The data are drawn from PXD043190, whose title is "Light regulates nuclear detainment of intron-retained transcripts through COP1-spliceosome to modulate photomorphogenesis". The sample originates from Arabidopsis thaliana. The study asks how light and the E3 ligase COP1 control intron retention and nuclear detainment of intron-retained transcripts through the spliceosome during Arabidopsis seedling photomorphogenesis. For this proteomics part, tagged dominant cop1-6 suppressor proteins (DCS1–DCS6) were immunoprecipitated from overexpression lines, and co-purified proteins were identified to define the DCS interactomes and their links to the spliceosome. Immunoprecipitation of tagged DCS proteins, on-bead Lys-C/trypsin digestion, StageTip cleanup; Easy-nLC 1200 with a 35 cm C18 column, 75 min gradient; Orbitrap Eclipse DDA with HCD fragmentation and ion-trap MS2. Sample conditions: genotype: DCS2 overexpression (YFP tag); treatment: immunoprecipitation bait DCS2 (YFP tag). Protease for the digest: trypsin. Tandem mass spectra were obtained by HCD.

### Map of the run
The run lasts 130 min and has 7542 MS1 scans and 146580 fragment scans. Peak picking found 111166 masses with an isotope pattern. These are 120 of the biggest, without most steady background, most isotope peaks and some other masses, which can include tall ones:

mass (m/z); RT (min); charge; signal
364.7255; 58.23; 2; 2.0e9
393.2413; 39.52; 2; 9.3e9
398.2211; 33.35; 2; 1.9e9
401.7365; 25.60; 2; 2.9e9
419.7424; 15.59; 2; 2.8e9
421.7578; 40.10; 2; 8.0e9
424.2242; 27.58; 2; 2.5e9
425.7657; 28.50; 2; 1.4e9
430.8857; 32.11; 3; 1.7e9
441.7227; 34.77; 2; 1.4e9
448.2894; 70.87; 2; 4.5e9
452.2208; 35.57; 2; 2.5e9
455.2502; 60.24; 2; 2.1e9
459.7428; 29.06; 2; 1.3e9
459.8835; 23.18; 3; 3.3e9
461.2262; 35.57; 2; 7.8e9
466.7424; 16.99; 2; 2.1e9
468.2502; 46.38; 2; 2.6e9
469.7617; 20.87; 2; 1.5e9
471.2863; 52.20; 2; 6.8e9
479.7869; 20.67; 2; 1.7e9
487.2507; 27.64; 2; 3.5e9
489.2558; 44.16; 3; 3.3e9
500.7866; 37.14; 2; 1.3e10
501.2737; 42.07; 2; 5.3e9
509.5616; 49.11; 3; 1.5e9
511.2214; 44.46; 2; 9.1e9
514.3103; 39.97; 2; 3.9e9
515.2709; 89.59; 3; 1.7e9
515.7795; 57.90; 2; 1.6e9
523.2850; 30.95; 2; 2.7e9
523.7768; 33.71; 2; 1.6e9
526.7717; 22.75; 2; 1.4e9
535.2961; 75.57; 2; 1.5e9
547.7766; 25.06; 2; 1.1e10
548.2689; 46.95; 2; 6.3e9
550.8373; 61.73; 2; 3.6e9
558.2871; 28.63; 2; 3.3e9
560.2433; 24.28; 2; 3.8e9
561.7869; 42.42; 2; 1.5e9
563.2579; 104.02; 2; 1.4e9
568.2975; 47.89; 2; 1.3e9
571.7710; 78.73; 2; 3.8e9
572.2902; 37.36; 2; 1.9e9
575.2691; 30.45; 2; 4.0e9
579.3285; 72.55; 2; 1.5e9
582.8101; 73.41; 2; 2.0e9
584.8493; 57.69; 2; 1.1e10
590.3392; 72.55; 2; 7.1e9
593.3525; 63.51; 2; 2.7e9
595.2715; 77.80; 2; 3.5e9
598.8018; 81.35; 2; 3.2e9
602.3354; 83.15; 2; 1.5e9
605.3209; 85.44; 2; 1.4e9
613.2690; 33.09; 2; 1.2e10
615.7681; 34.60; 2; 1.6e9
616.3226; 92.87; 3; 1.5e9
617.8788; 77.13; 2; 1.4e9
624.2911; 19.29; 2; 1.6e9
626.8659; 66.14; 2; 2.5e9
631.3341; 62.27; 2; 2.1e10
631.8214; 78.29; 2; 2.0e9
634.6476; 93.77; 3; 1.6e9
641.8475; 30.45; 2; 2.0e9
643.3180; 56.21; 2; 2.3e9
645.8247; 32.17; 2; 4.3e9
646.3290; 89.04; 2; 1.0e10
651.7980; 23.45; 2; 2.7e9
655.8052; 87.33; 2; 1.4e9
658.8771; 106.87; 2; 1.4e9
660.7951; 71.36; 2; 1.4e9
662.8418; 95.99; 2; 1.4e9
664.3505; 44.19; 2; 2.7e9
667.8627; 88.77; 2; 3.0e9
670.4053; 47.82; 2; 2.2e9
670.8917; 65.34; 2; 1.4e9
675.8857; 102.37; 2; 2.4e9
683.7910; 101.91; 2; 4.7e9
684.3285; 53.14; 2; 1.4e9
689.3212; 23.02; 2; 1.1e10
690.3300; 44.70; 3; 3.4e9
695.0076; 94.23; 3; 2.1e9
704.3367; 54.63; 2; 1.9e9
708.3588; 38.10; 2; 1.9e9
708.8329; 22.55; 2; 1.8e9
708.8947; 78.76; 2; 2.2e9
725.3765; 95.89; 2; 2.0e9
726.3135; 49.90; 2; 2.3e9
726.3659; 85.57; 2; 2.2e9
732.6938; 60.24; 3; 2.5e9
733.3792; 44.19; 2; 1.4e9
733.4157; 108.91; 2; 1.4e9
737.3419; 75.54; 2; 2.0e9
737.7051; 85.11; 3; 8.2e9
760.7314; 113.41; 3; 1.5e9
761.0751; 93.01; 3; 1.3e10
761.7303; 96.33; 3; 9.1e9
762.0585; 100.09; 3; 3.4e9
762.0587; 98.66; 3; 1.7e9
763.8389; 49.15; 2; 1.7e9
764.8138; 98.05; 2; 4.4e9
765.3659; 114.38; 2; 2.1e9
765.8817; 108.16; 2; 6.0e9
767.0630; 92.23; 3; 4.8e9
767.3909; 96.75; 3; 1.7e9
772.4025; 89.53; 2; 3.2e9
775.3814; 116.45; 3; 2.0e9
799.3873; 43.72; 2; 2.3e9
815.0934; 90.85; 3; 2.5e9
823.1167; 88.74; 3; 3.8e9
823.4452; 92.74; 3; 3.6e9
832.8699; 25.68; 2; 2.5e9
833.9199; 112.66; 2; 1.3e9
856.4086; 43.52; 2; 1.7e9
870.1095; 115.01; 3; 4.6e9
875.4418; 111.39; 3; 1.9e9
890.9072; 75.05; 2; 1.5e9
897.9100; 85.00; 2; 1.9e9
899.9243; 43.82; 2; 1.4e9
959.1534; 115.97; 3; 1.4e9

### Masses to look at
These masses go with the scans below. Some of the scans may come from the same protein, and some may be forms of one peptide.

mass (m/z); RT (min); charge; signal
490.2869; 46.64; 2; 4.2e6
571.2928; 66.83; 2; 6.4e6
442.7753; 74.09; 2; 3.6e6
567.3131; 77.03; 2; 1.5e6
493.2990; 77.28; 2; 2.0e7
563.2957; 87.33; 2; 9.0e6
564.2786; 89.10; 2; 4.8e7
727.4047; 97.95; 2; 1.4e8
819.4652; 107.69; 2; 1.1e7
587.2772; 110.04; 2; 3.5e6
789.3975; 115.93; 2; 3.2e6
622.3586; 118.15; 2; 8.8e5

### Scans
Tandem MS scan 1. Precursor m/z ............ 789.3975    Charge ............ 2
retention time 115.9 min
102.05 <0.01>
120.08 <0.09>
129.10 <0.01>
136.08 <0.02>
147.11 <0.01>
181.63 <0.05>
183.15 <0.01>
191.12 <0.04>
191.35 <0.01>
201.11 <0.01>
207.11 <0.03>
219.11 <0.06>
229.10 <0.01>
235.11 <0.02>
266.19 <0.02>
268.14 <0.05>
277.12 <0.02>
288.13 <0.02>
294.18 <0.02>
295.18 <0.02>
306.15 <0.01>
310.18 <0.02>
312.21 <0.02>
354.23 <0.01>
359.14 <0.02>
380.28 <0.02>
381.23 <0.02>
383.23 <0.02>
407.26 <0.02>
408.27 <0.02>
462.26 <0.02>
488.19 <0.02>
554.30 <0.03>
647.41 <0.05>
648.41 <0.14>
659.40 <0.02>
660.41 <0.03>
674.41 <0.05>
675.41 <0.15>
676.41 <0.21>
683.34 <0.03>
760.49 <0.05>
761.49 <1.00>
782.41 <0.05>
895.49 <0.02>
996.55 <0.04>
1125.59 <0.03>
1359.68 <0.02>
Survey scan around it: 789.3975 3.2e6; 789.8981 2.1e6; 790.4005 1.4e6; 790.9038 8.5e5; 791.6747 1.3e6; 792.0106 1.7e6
Candidate: FASFETIVEMIYK (confidence 0.99)
Source protein: Mitochondrial phosphate carrier protein 3, mitochondrial (MPT3, Q9FMU6)
Marked peaks:
147.11  y1 +K
310.18  y2 +Y
554.30  y4 +MI
683.34  y5 +E
782.41  y6 +V
895.49  y7 +I
996.55  y8 +T
1125.59  y9 +E
1359.68  y11 +SF
219.11  b2 +FA
306.15  b3 +S
129.10  y1-H2O
201.11  b2-H2O
288.13  b3-H2O
191.12  a2
102.05  imm. E
120.08  imm. F
136.08  imm. Y

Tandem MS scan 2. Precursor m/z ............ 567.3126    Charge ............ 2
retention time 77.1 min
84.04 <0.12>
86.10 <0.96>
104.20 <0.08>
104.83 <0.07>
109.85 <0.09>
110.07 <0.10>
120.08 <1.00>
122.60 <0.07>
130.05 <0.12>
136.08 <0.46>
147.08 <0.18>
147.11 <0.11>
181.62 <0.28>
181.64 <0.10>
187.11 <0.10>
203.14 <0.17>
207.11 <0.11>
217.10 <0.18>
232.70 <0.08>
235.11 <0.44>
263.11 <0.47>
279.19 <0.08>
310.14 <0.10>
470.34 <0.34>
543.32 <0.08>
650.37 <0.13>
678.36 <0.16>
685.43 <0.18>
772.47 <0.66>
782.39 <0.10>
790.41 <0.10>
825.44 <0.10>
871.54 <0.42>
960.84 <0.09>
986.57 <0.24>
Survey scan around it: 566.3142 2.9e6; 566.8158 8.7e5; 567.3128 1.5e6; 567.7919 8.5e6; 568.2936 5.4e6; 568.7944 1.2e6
Candidate: FDVSTNPLLK (confidence 0.99)
Source protein: Cytosolic sulfotransferase 17 (SOT17, Q9FZ80)
Marked peaks:
147.11  y1 +K
470.34  y4 +PLL
685.43  y6 +TN
772.47  y7 +S
871.54  y8 +V
986.57  y9 +D
263.11  b2 +FD
235.11  a2
86.10  imm. L/I
120.08  imm. F

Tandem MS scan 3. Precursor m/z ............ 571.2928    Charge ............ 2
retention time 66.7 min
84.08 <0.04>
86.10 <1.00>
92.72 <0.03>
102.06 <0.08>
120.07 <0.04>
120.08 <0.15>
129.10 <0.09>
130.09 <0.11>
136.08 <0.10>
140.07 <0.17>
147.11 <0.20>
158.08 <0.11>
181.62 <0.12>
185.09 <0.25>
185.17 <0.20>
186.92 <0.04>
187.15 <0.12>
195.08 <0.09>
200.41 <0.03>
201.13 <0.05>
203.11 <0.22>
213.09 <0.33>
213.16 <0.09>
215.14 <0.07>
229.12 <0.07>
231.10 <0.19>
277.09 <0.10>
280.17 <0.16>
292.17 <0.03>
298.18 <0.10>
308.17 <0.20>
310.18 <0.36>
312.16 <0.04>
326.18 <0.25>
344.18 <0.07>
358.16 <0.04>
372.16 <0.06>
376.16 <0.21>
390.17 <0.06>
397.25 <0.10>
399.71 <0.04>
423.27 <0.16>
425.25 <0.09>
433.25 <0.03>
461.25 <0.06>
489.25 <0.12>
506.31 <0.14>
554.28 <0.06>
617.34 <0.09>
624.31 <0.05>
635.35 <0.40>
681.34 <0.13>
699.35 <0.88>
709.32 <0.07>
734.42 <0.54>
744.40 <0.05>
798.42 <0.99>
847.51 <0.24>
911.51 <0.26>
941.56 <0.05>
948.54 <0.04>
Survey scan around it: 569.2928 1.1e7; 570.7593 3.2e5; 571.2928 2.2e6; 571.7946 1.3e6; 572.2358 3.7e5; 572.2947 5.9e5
Candidate: ETIVEM(+15.99)IYK (confidence 0.99)
Source protein: Mitochondrial phosphate carrier protein 3, mitochondrial (MPT3, Q9FMU6)
Marked peaks:
147.11  y1 +K
310.18  y2 +Y
423.27  y3 +I
699.35  y5 +EM(+15.99)
798.42  y6 +V
399.71  y6++
911.51  y7 +I
231.10  b2 +ET
129.10  y1-H2O
130.09  y1-NH3
292.17  y2-H2O
506.31  y4-CH4SO
635.35  y5-CH4SO
681.34  y5-H2O
734.42  y6-CH4SO
847.51  y7-CH4SO
213.09  b2-H2O
326.18  b3-H2O
425.25  b4-H2O
102.06  a1
203.11  a2
185.17  internal IV-CO
187.15  internal TI-CO
201.13  internal VE-CO
213.16  internal IV
215.14  internal TI
229.12  internal VE
277.09  internal EM(+15.99)
372.16  internal EM(+15.99)I-H2O
376.16  internal VEM(+15.99)
390.17  internal EM(+15.99)I
489.25  internal IVEM(+15.99)
84.08  imm. K-NH3
86.10  imm. L/I
136.08  imm. Y

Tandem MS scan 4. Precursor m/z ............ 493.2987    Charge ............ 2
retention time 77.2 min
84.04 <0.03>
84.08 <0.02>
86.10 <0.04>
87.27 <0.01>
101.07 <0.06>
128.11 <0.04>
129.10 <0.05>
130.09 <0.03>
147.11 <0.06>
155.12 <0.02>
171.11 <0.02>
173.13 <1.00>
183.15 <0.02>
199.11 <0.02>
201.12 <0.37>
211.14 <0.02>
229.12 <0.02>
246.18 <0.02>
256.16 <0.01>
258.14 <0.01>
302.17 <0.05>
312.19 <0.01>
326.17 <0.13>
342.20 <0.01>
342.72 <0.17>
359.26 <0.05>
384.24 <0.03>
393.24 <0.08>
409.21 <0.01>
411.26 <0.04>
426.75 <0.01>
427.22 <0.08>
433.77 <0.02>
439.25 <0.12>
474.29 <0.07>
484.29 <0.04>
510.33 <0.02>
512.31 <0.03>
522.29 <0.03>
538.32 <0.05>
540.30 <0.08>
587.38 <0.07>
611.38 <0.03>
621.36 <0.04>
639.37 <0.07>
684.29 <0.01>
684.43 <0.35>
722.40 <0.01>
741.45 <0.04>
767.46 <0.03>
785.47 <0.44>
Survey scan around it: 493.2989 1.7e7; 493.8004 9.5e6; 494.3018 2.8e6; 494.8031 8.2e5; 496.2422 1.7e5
Candidate: TVTPLDLVK (confidence 0.99)
Source protein: Mitochondrial phosphate carrier protein 3, mitochondrial (MPT3, Q9FMU6)
Marked peaks:
147.11  y1 +K
246.18  y2 +V
359.26  y3 +L
474.29  y4 +D
587.38  y5 +L
684.43  y6 +P
342.72  y6++
785.47  y7 +T
393.24  y7++
201.12  b2 +TV
302.17  b3 +T
512.31  b5 +PL
129.10  y1-H2O
130.09  y1-NH3
767.46  y7-H2O
384.24  y7-H2O++
433.77  y8-H2O++
722.40  b7-H2O
173.13  a2
484.29  precursor-H2O++
171.11  internal TP-CO
183.15  internal PL-CO
199.11  internal TP
211.14  internal PL
229.12  internal LD
312.19  internal TPL
326.17  internal PLD
342.20  internal LDL
411.26  internal VTPL
427.22  internal TPLD
439.25  internal PLDL
538.32  internal PLDLV
84.08  imm. K-NH3
86.10  imm. L/I

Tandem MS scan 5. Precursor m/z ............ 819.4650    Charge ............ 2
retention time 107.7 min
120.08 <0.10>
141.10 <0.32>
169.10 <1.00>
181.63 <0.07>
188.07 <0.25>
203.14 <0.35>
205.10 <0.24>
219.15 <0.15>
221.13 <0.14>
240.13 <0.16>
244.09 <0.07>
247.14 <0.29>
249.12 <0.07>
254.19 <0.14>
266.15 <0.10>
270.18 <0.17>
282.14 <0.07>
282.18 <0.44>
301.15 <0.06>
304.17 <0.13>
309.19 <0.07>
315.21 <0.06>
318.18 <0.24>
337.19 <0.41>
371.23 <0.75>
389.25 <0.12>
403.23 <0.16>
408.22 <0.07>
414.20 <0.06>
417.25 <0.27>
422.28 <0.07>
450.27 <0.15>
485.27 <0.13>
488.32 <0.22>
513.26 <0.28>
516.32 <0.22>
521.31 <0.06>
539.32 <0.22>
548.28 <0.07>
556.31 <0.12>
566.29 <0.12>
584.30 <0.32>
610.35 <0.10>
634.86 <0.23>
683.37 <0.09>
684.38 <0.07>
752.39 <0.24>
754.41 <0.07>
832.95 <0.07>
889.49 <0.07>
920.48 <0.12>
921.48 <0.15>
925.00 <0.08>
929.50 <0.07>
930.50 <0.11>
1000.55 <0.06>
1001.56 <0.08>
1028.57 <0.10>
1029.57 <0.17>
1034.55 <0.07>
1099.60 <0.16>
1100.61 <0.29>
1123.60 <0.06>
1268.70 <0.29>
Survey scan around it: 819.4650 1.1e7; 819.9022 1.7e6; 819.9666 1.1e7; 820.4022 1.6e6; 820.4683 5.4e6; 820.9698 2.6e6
Candidate: VFVGLPTTGGVAPAPAIA (confidence 0.90)
Source protein: Mitochondrial phosphate carrier protein 3, mitochondrial (MPT3, Q9FMU6)
Marked peaks:
203.14  y2 +IA
371.23  y4 +PA
539.32  y6 +PA
610.35  y7 +A
247.14  b2 +VF
403.23  b4 +VG
516.32  b5 +L
929.50  b10
1028.57  b11 +V
1099.60  b12 +A
219.15  a2
488.32  a5
240.13  internal APA
266.15  internal PAP
270.18  internal VGL
282.18  internal PAI
304.17  internal FVG
337.19  internal APAP
414.20  internal PTTGG
417.25  internal FVGL
450.27  internal PAPAI
513.26  internal PTTGGV
120.08  imm. F

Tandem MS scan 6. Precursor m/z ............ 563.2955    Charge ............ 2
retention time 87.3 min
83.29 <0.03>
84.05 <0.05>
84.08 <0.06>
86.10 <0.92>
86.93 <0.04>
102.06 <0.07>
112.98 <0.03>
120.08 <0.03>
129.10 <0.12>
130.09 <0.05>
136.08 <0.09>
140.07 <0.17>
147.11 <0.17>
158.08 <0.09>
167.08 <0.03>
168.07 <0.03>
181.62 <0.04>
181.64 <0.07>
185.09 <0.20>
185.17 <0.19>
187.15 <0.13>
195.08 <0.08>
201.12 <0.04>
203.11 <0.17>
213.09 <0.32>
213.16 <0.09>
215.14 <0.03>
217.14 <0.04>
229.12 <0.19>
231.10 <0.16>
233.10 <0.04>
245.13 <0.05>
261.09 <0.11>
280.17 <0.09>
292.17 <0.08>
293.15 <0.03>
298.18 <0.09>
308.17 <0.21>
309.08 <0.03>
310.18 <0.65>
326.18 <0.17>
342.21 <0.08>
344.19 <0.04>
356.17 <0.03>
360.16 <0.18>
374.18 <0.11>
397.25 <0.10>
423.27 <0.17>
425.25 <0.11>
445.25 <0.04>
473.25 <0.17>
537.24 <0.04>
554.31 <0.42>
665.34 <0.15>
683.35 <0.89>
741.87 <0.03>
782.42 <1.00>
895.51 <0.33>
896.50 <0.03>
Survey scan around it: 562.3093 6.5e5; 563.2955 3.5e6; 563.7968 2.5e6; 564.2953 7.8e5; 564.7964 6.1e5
Compared with scan 3, the neutral mass is about 15.99 Da lighter. The peaks in common include scan 3's b2, y1, y2 and y3. Shifted by that mass: that scan's y5 to 683.35, y6 to 782.42, y7 to 895.51.
Candidate: ETIVEMIYK (confidence 0.99)
Source protein: Mitochondrial phosphate carrier protein 3, mitochondrial (MPT3, Q9FMU6)
Marked peaks:
147.11  y1 +K
310.18  y2 +Y
423.27  y3 +I
554.31  y4 +M
683.35  y5 +E
782.42  y6 +V
895.51  y7 +I
231.10  b2 +ET
344.19  b3 +I
129.10  y1-H2O
130.09  y1-NH3
292.17  y2-H2O
293.15  y2-NH3
665.34  y5-H2O
213.09  b2-H2O
326.18  b3-H2O
425.25  b4-H2O
102.06  a1
203.11  a2
185.17  internal IV-CO
187.15  internal TI-CO
201.12  internal VE-CO
213.16  internal IV
215.14  internal TI
217.14  internal MI-CO
229.12  internal VE
233.10  internal EM-CO
245.13  internal MI
261.09  internal EM
342.21  internal IVE
360.16  internal VEM
374.18  internal EMI
473.25  internal IVEM
537.24  internal EMIY
84.05  imm. E-H2O
84.08  imm. K-NH3
86.10  imm. L/I
136.08  imm. Y

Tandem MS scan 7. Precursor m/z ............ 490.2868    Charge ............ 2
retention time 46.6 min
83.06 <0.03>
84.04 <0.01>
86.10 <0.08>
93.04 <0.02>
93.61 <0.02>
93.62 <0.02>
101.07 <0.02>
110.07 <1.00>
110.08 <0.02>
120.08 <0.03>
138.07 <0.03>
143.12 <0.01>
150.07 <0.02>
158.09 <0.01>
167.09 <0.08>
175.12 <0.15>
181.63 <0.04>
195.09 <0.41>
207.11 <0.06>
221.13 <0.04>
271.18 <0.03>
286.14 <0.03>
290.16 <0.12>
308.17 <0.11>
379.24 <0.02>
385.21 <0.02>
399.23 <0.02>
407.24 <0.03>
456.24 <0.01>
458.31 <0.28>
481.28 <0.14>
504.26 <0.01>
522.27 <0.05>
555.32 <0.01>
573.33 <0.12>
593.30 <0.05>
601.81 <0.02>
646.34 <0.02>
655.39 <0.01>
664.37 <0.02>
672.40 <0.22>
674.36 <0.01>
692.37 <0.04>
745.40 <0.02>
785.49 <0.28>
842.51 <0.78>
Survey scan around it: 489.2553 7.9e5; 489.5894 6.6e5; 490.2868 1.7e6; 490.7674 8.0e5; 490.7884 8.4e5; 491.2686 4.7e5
Candidate: HGLVDAVIR (confidence 0.99)
Source protein: Uncharacterized protein F17J6.9 (F17J6.9, Q9C6Q0)
Marked peaks:
175.12  y1 +R
458.31  y4 +AVI
573.33  y5 +D
672.40  y6 +V
785.49  y7 +L
842.51  y8 +G
195.09  b2 +HG
308.17  b3 +L
407.24  b4 +V
522.27  b5 +D
593.30  b6 +A
692.37  b7 +V
158.09  y1-NH3
271.18  y2-NH3
290.16  b3-H2O
504.26  b5-H2O
674.36  b7-H2O
167.09  a2
379.24  a4
664.37  a7
481.28  precursor-H2O++
286.14  internal VDA
385.21  internal GLVD
86.10  imm. L/I
110.07  imm. H

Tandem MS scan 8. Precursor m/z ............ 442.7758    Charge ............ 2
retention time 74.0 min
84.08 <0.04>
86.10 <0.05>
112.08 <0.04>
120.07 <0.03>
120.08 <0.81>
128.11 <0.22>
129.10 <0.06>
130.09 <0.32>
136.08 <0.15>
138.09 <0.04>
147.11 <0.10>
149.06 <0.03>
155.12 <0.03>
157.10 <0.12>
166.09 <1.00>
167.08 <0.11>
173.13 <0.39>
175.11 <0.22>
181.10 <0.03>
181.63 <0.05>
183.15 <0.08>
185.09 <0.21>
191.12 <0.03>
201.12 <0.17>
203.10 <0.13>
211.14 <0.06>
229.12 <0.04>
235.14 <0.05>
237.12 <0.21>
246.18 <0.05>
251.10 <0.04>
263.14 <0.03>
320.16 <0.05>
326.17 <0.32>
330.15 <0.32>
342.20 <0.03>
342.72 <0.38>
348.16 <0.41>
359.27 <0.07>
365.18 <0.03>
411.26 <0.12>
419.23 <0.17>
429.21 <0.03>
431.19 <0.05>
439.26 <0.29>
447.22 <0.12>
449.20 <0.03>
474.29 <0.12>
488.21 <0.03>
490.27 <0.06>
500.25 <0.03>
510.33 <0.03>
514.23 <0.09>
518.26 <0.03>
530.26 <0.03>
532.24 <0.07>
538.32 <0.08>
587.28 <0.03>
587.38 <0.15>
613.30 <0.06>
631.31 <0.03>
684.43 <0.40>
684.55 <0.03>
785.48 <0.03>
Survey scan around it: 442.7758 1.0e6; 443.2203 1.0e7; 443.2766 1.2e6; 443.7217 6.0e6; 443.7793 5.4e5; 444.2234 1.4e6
Against scan 4, this peptide measures about 101.05 Da lighter. The peaks in common include scan 4's y1, y2, y3, y4, y5, y6, y6++ and y7. Moved by the same mass: scan 4's b3 to 201.12 (b2 here), b5 to 411.26 (b4 here).
Candidate: VTPLDLVK (confidence 0.99)
Source protein: Mitochondrial phosphate carrier protein 3, mitochondrial (MPT3, Q9FMU6)
Marked peaks:
147.11  y1 +K
246.18  y2 +V
359.27  y3 +L
474.29  y4 +D
587.38  y5 +L
684.43  y6 +P
342.72  y6++
785.48  y7 +T
201.12  b2 +VT
411.26  b4 +PL
129.10  y1-H2O
130.09  y1-NH3
173.13  a2
326.17  internal PLD
342.20  internal LDL
439.26  internal PLDL
538.32  internal PLDLV
84.08  imm. K-NH3
86.10  imm. L/I

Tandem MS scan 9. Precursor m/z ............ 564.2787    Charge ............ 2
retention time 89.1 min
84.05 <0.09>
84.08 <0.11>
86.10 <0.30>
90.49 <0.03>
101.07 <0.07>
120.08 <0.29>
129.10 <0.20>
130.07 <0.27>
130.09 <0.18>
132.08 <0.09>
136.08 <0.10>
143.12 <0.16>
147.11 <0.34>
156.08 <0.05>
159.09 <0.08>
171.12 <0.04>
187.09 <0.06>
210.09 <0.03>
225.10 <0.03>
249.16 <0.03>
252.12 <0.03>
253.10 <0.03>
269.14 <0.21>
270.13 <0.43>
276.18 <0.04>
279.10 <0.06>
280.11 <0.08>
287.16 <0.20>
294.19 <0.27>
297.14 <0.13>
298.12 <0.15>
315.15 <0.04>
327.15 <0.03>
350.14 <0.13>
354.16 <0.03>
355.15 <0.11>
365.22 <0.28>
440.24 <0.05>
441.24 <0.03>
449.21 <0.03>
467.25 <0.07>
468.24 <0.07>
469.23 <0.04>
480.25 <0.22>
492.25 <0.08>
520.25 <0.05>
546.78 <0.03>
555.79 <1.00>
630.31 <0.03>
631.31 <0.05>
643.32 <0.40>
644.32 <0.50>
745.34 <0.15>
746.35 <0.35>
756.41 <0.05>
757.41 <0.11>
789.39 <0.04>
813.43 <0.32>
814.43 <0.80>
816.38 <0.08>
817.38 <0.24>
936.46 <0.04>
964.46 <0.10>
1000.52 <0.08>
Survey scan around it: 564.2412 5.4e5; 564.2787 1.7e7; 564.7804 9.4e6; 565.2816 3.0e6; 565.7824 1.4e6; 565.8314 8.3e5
Candidate: QWGLYDAFK (confidence 0.99)
Source protein: Mitochondrial phosphate carrier protein 3, mitochondrial (MPT3, Q9FMU6)
Marked peaks:
147.11  y1 +K
294.19  y2 +F
365.22  y3 +A
480.25  y4 +D
643.32  y5 +Y
756.41  y6 +L
813.43  y7 +G
315.15  b2 +QW
129.10  y1-H2O
130.09  y1-NH3
276.18  y2-H2O
297.14  b2-H2O
298.12  b2-NH3
354.16  b3-H2O
355.15  b3-NH3
467.25  b4-H2O
630.31  b5-H2O
745.34  b6-H2O
816.38  b7-H2O
101.07  a1
287.16  a2
350.14  internal YDA
449.21  internal GLYD
84.05  imm. Q-NH3
84.08  imm. K-NH3
86.10  imm. L/I
120.08  imm. F
136.08  imm. Y
159.09  imm. W

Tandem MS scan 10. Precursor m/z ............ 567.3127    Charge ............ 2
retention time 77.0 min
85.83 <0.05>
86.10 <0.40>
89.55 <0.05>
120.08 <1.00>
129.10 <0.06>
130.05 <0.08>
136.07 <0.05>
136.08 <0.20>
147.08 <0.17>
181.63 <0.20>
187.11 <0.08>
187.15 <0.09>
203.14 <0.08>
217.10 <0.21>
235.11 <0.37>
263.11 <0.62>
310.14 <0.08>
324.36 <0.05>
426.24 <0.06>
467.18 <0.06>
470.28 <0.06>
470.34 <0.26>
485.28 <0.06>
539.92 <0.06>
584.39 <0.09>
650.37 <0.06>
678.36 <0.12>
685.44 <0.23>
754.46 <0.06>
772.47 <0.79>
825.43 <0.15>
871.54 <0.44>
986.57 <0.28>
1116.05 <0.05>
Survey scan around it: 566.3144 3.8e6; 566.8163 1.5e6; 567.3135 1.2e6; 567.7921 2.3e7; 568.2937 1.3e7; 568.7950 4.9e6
The same precursor as scan 2 and at about the same time. Shared peaks include that scan's b2, y4, y6, y7, y8 and y9.
Candidate: FDVSTNPLLK (confidence 0.99)
Source protein: Cytosolic sulfotransferase 17 (SOT17, Q9FZ80)
Marked peaks:
470.34  y4
584.39  y5 +N
685.44  y6 +T
772.47  y7 +S
871.54  y8 +V
986.57  y9 +D
263.11  b2 +FD
129.10  y1-H2O
754.46  y7-H2O
235.11  a2
187.11  internal VS
426.24  internal TNPL
86.10  imm. L/I
120.08  imm. F

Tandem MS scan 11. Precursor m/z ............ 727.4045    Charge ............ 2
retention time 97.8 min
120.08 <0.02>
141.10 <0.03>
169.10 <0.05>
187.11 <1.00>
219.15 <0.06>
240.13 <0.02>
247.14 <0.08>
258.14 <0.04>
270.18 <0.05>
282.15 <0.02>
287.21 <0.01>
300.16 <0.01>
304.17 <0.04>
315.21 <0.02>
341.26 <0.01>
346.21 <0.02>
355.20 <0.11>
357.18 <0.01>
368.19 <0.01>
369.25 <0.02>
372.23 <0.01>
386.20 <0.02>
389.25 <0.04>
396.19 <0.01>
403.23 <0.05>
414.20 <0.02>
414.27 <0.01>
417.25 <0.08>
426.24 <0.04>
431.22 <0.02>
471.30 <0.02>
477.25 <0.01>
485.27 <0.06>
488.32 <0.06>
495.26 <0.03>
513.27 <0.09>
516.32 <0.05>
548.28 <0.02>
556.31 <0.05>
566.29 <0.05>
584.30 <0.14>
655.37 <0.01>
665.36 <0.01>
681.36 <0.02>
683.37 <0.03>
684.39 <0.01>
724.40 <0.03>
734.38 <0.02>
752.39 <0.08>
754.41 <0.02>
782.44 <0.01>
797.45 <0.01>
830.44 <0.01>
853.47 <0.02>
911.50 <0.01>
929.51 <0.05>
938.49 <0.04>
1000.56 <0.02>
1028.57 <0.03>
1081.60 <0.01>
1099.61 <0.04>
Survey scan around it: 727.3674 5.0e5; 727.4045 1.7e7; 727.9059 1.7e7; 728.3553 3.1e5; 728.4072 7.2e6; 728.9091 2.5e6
Relative to scan 5, this peptide measures about 184.12 Da lighter. Recurring here: scan 5's b2, b4, b5, b10, b11 and b12. Shifted by that mass: scan 5's y4 to 187.11 (y2 here), y6 to 355.20 (y4 here), y7 to 426.24 (y5 here).
Candidate: VFVGLPTTGGVAPAPA (confidence 0.99)
Source protein: Mitochondrial phosphate carrier protein 3, mitochondrial (MPT3, Q9FMU6)
Marked peaks:
187.11  y2 +PA
258.14  y3 +A
355.20  y4 +P
426.24  y5 +A
938.49  y11
247.14  b2 +VF
346.21  b3 +V
403.23  b4 +G
516.32  b5 +L
929.51  b10
1028.57  b11 +V
1099.61  b12 +A
169.10  y2-H2O
240.13  y3-H2O
797.45  b8-H2O
911.50  b10-H2O
1081.60  b12-H2O
219.15  a2
488.32  a5
270.18  internal VGL
282.15  internal PTT-H2O
300.16  internal PTT
304.17  internal FVG
357.18  internal PTTG
414.20  internal PTTGG
417.25  internal FVGL
513.27  internal PTTGGV
120.08  imm. F

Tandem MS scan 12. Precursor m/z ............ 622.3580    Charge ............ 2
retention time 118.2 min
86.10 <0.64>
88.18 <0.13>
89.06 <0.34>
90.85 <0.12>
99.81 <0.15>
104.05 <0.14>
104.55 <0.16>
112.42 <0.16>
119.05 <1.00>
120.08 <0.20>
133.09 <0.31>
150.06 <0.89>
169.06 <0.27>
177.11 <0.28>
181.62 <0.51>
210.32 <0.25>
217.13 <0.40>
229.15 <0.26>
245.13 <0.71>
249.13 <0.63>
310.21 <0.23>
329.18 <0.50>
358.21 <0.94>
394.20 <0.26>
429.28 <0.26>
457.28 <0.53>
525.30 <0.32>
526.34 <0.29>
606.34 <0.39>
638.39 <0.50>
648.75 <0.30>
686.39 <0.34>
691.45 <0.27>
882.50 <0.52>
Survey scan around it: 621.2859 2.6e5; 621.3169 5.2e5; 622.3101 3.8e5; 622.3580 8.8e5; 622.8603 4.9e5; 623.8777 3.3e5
Candidate: IGSALPVPFIVM (confidence 0.90)
Source protein: Uncharacterized protein F17J6.9 (F17J6.9, Q9C6Q0)
Marked peaks:
150.06  y1 +M
249.13  y2 +V
606.34  y5 +PFI
329.18  b4
638.39  b7 +LPV
882.50  b9 +PF
310.21  internal LPV
358.21  internal PFI
457.28  internal VPFI
86.10  imm. L/I
104.05  imm. M
120.08  imm. F

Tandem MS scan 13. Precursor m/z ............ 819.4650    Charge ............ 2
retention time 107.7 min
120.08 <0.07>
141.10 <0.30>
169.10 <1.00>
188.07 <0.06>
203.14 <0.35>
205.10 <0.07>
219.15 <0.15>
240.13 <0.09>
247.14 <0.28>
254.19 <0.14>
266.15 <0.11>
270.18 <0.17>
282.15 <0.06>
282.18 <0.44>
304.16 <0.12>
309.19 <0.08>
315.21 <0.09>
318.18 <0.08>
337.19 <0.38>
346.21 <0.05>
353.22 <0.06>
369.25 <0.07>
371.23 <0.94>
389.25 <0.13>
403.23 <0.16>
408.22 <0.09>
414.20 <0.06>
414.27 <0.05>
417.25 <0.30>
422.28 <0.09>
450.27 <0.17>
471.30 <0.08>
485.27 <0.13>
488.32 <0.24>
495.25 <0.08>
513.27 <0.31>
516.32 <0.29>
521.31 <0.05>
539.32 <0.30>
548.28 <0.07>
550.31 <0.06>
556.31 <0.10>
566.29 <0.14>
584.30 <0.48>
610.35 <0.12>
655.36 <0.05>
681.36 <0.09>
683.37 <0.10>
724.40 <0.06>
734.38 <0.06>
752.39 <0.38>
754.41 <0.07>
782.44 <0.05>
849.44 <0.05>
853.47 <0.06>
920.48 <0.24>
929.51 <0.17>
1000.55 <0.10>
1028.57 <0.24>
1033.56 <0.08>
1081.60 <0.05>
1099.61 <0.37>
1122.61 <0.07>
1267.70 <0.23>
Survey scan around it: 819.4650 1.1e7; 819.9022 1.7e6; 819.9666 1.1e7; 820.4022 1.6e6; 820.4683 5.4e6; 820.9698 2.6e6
The same precursor as scan 5 and at about the same time. Shared peaks include scan 5's b5, b10, b11, b12, y2, y4, y6 and y7.
Candidate: VFVGLPTTGGVAPAPAIA (confidence 0.99)
Source protein: Mitochondrial phosphate carrier protein 3, mitochondrial (MPT3, Q9FMU6)
Marked peaks:
203.14  y2 +IA
371.23  y4 +PA
539.32  y6 +PA
610.35  y7 +A
1122.61  y13
247.14  b2 +VF
346.21  b3 +V
403.23  b4 +G
516.32  b5 +L
929.51  b10
1028.57  b11 +V
1099.61  b12 +A
1267.70  b14 +PA
353.22  y4-H2O
1081.60  b12-H2O
219.15  a2
488.32  a5
240.13  internal APA
266.15  internal PAP
270.18  internal VGL
282.18  internal PAI
304.16  internal FVG
337.19  internal APAP
414.20  internal PTTGG
417.25  internal FVGL
450.27  internal PAPAI
513.27  internal PTTGGV
120.08  imm. F

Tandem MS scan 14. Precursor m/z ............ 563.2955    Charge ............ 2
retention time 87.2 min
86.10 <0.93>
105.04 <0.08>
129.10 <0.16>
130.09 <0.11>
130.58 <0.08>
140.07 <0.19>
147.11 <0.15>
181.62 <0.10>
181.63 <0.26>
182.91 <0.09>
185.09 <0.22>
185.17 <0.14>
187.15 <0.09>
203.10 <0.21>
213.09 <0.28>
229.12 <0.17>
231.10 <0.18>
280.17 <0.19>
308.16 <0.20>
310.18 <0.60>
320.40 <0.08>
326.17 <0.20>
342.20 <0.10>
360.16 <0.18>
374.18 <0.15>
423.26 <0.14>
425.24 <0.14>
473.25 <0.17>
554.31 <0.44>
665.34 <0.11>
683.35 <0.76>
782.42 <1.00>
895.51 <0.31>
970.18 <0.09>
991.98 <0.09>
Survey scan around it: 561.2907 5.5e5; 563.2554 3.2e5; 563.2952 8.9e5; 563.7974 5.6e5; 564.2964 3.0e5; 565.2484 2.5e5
Same precursor as scan 6 and at about the same time. Recurring here: that scan's b2, y1, y2, y3, y4, y5, y6 and y7.
Candidate: ETIVEMIYK (confidence 0.99)
Source protein: Mitochondrial phosphate carrier protein 3, mitochondrial (MPT3, Q9FMU6)
Marked peaks:
147.11  y1 +K
310.18  y2 +Y
423.26  y3 +I
554.31  y4 +M
683.35  y5 +E
782.42  y6 +V
895.51  y7 +I
231.10  b2 +ET
129.10  y1-H2O
130.09  y1-NH3
665.34  y5-H2O
213.09  b2-H2O
326.17  b3-H2O
425.24  b4-H2O
203.10  a2
229.12  internal VE
342.20  internal IVE
360.16  internal VEM
374.18  internal EMI
473.25  internal IVEM
86.10  imm. L/I

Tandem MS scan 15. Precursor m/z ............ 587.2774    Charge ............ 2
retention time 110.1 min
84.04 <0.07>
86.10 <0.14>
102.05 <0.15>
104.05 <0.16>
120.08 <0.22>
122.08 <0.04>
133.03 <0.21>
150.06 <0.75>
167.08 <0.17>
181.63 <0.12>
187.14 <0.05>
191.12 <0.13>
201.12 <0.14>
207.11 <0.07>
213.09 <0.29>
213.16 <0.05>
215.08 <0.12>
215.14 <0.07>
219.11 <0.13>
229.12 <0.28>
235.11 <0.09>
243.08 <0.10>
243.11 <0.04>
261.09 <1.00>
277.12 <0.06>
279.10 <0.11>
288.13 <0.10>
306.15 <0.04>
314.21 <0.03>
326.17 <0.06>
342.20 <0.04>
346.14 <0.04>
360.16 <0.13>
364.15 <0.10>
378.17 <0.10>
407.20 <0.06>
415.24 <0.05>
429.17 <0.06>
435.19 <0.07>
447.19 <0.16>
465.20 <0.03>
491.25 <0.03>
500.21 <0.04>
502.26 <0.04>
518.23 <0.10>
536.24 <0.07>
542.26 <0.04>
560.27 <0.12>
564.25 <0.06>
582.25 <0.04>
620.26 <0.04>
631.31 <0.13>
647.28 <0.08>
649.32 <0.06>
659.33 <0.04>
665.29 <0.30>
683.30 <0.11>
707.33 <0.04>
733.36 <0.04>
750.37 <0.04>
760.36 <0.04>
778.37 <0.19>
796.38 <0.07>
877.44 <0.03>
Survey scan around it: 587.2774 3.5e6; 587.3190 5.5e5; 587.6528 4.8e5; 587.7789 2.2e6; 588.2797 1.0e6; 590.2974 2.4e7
Compared with scan 1, this peptide measures about 404.24 Da lighter. Recurring here: scan 1's b2 and b3. Shifted by that mass: scan 1's y4 to 150.06 (y1 here), y5 to 279.10 (y2 here), y6 to 378.17 (y3 here), y7 to 491.25 (y4 here).
Candidate: FASFETIVEM (confidence 0.99)
Source protein: Mitochondrial phosphate carrier protein 3, mitochondrial (MPT3, Q9FMU6)
Marked peaks:
150.06  y1 +M
279.10  y2 +E
378.17  y3 +V
491.25  y4 +I
219.11  b2 +FA
306.15  b3 +S
582.25  b5 +FE
683.30  b6 +T
796.38  b7 +I
261.09  y2-H2O
360.16  y3-H2O
288.13  b3-H2O
564.25  b5-H2O
665.29  b6-H2O
778.37  b7-H2O
877.44  b8-H2O
191.12  a2
187.14  internal TI-CO
201.12  internal VE-CO
207.11  internal SF-CO
213.16  internal IV
215.14  internal TI
229.12  internal VE
235.11  internal SF
277.12  internal FE
314.21  internal TIV
342.20  internal IVE
346.14  internal SFE-H2O
364.15  internal SFE
465.20  internal SFET
84.04  imm. E-H2O
86.10  imm. L/I
102.05  imm. E
104.05  imm. M
120.08  imm. F

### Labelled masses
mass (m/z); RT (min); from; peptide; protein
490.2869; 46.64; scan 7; HGLVDAVIR; F17J6.9
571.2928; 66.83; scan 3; ETIVEM(+15.99)IYK; MPT3
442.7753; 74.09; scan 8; VTPLDLVK; MPT3
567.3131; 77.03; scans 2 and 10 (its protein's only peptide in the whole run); FDVSTNPLLK; SOT17 (rests on one peptide)
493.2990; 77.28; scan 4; TVTPLDLVK; MPT3
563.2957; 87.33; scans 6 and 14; ETIVEMIYK; MPT3
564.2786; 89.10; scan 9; QWGLYDAFK; MPT3
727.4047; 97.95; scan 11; VFVGLPTTGGVAPAPA; MPT3
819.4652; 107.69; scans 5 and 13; VFVGLPTTGGVAPAPAIA; MPT3
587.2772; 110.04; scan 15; FASFETIVEM; MPT3
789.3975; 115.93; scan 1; FASFETIVEMIYK; MPT3
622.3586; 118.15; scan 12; IGSALPVPFIVM; F17J6.9

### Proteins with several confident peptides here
- Scans 1, 3, 4, 5, 6, 8, 9, 11, 13, 14 and 15: 8 peptides of Mitochondrial phosphate carrier protein 3, mitochondrial (MPT3, Q9FMU6). These scans cover residues 95-103, 248-260 and 343-369 of its 375 residues.
- Scans 7 and 12: 2 peptides of Uncharacterized protein F17J6.9 (F17J6.9, Q9C6Q0). These scans cover residues 179-187 and 221-232 of its 675 residues.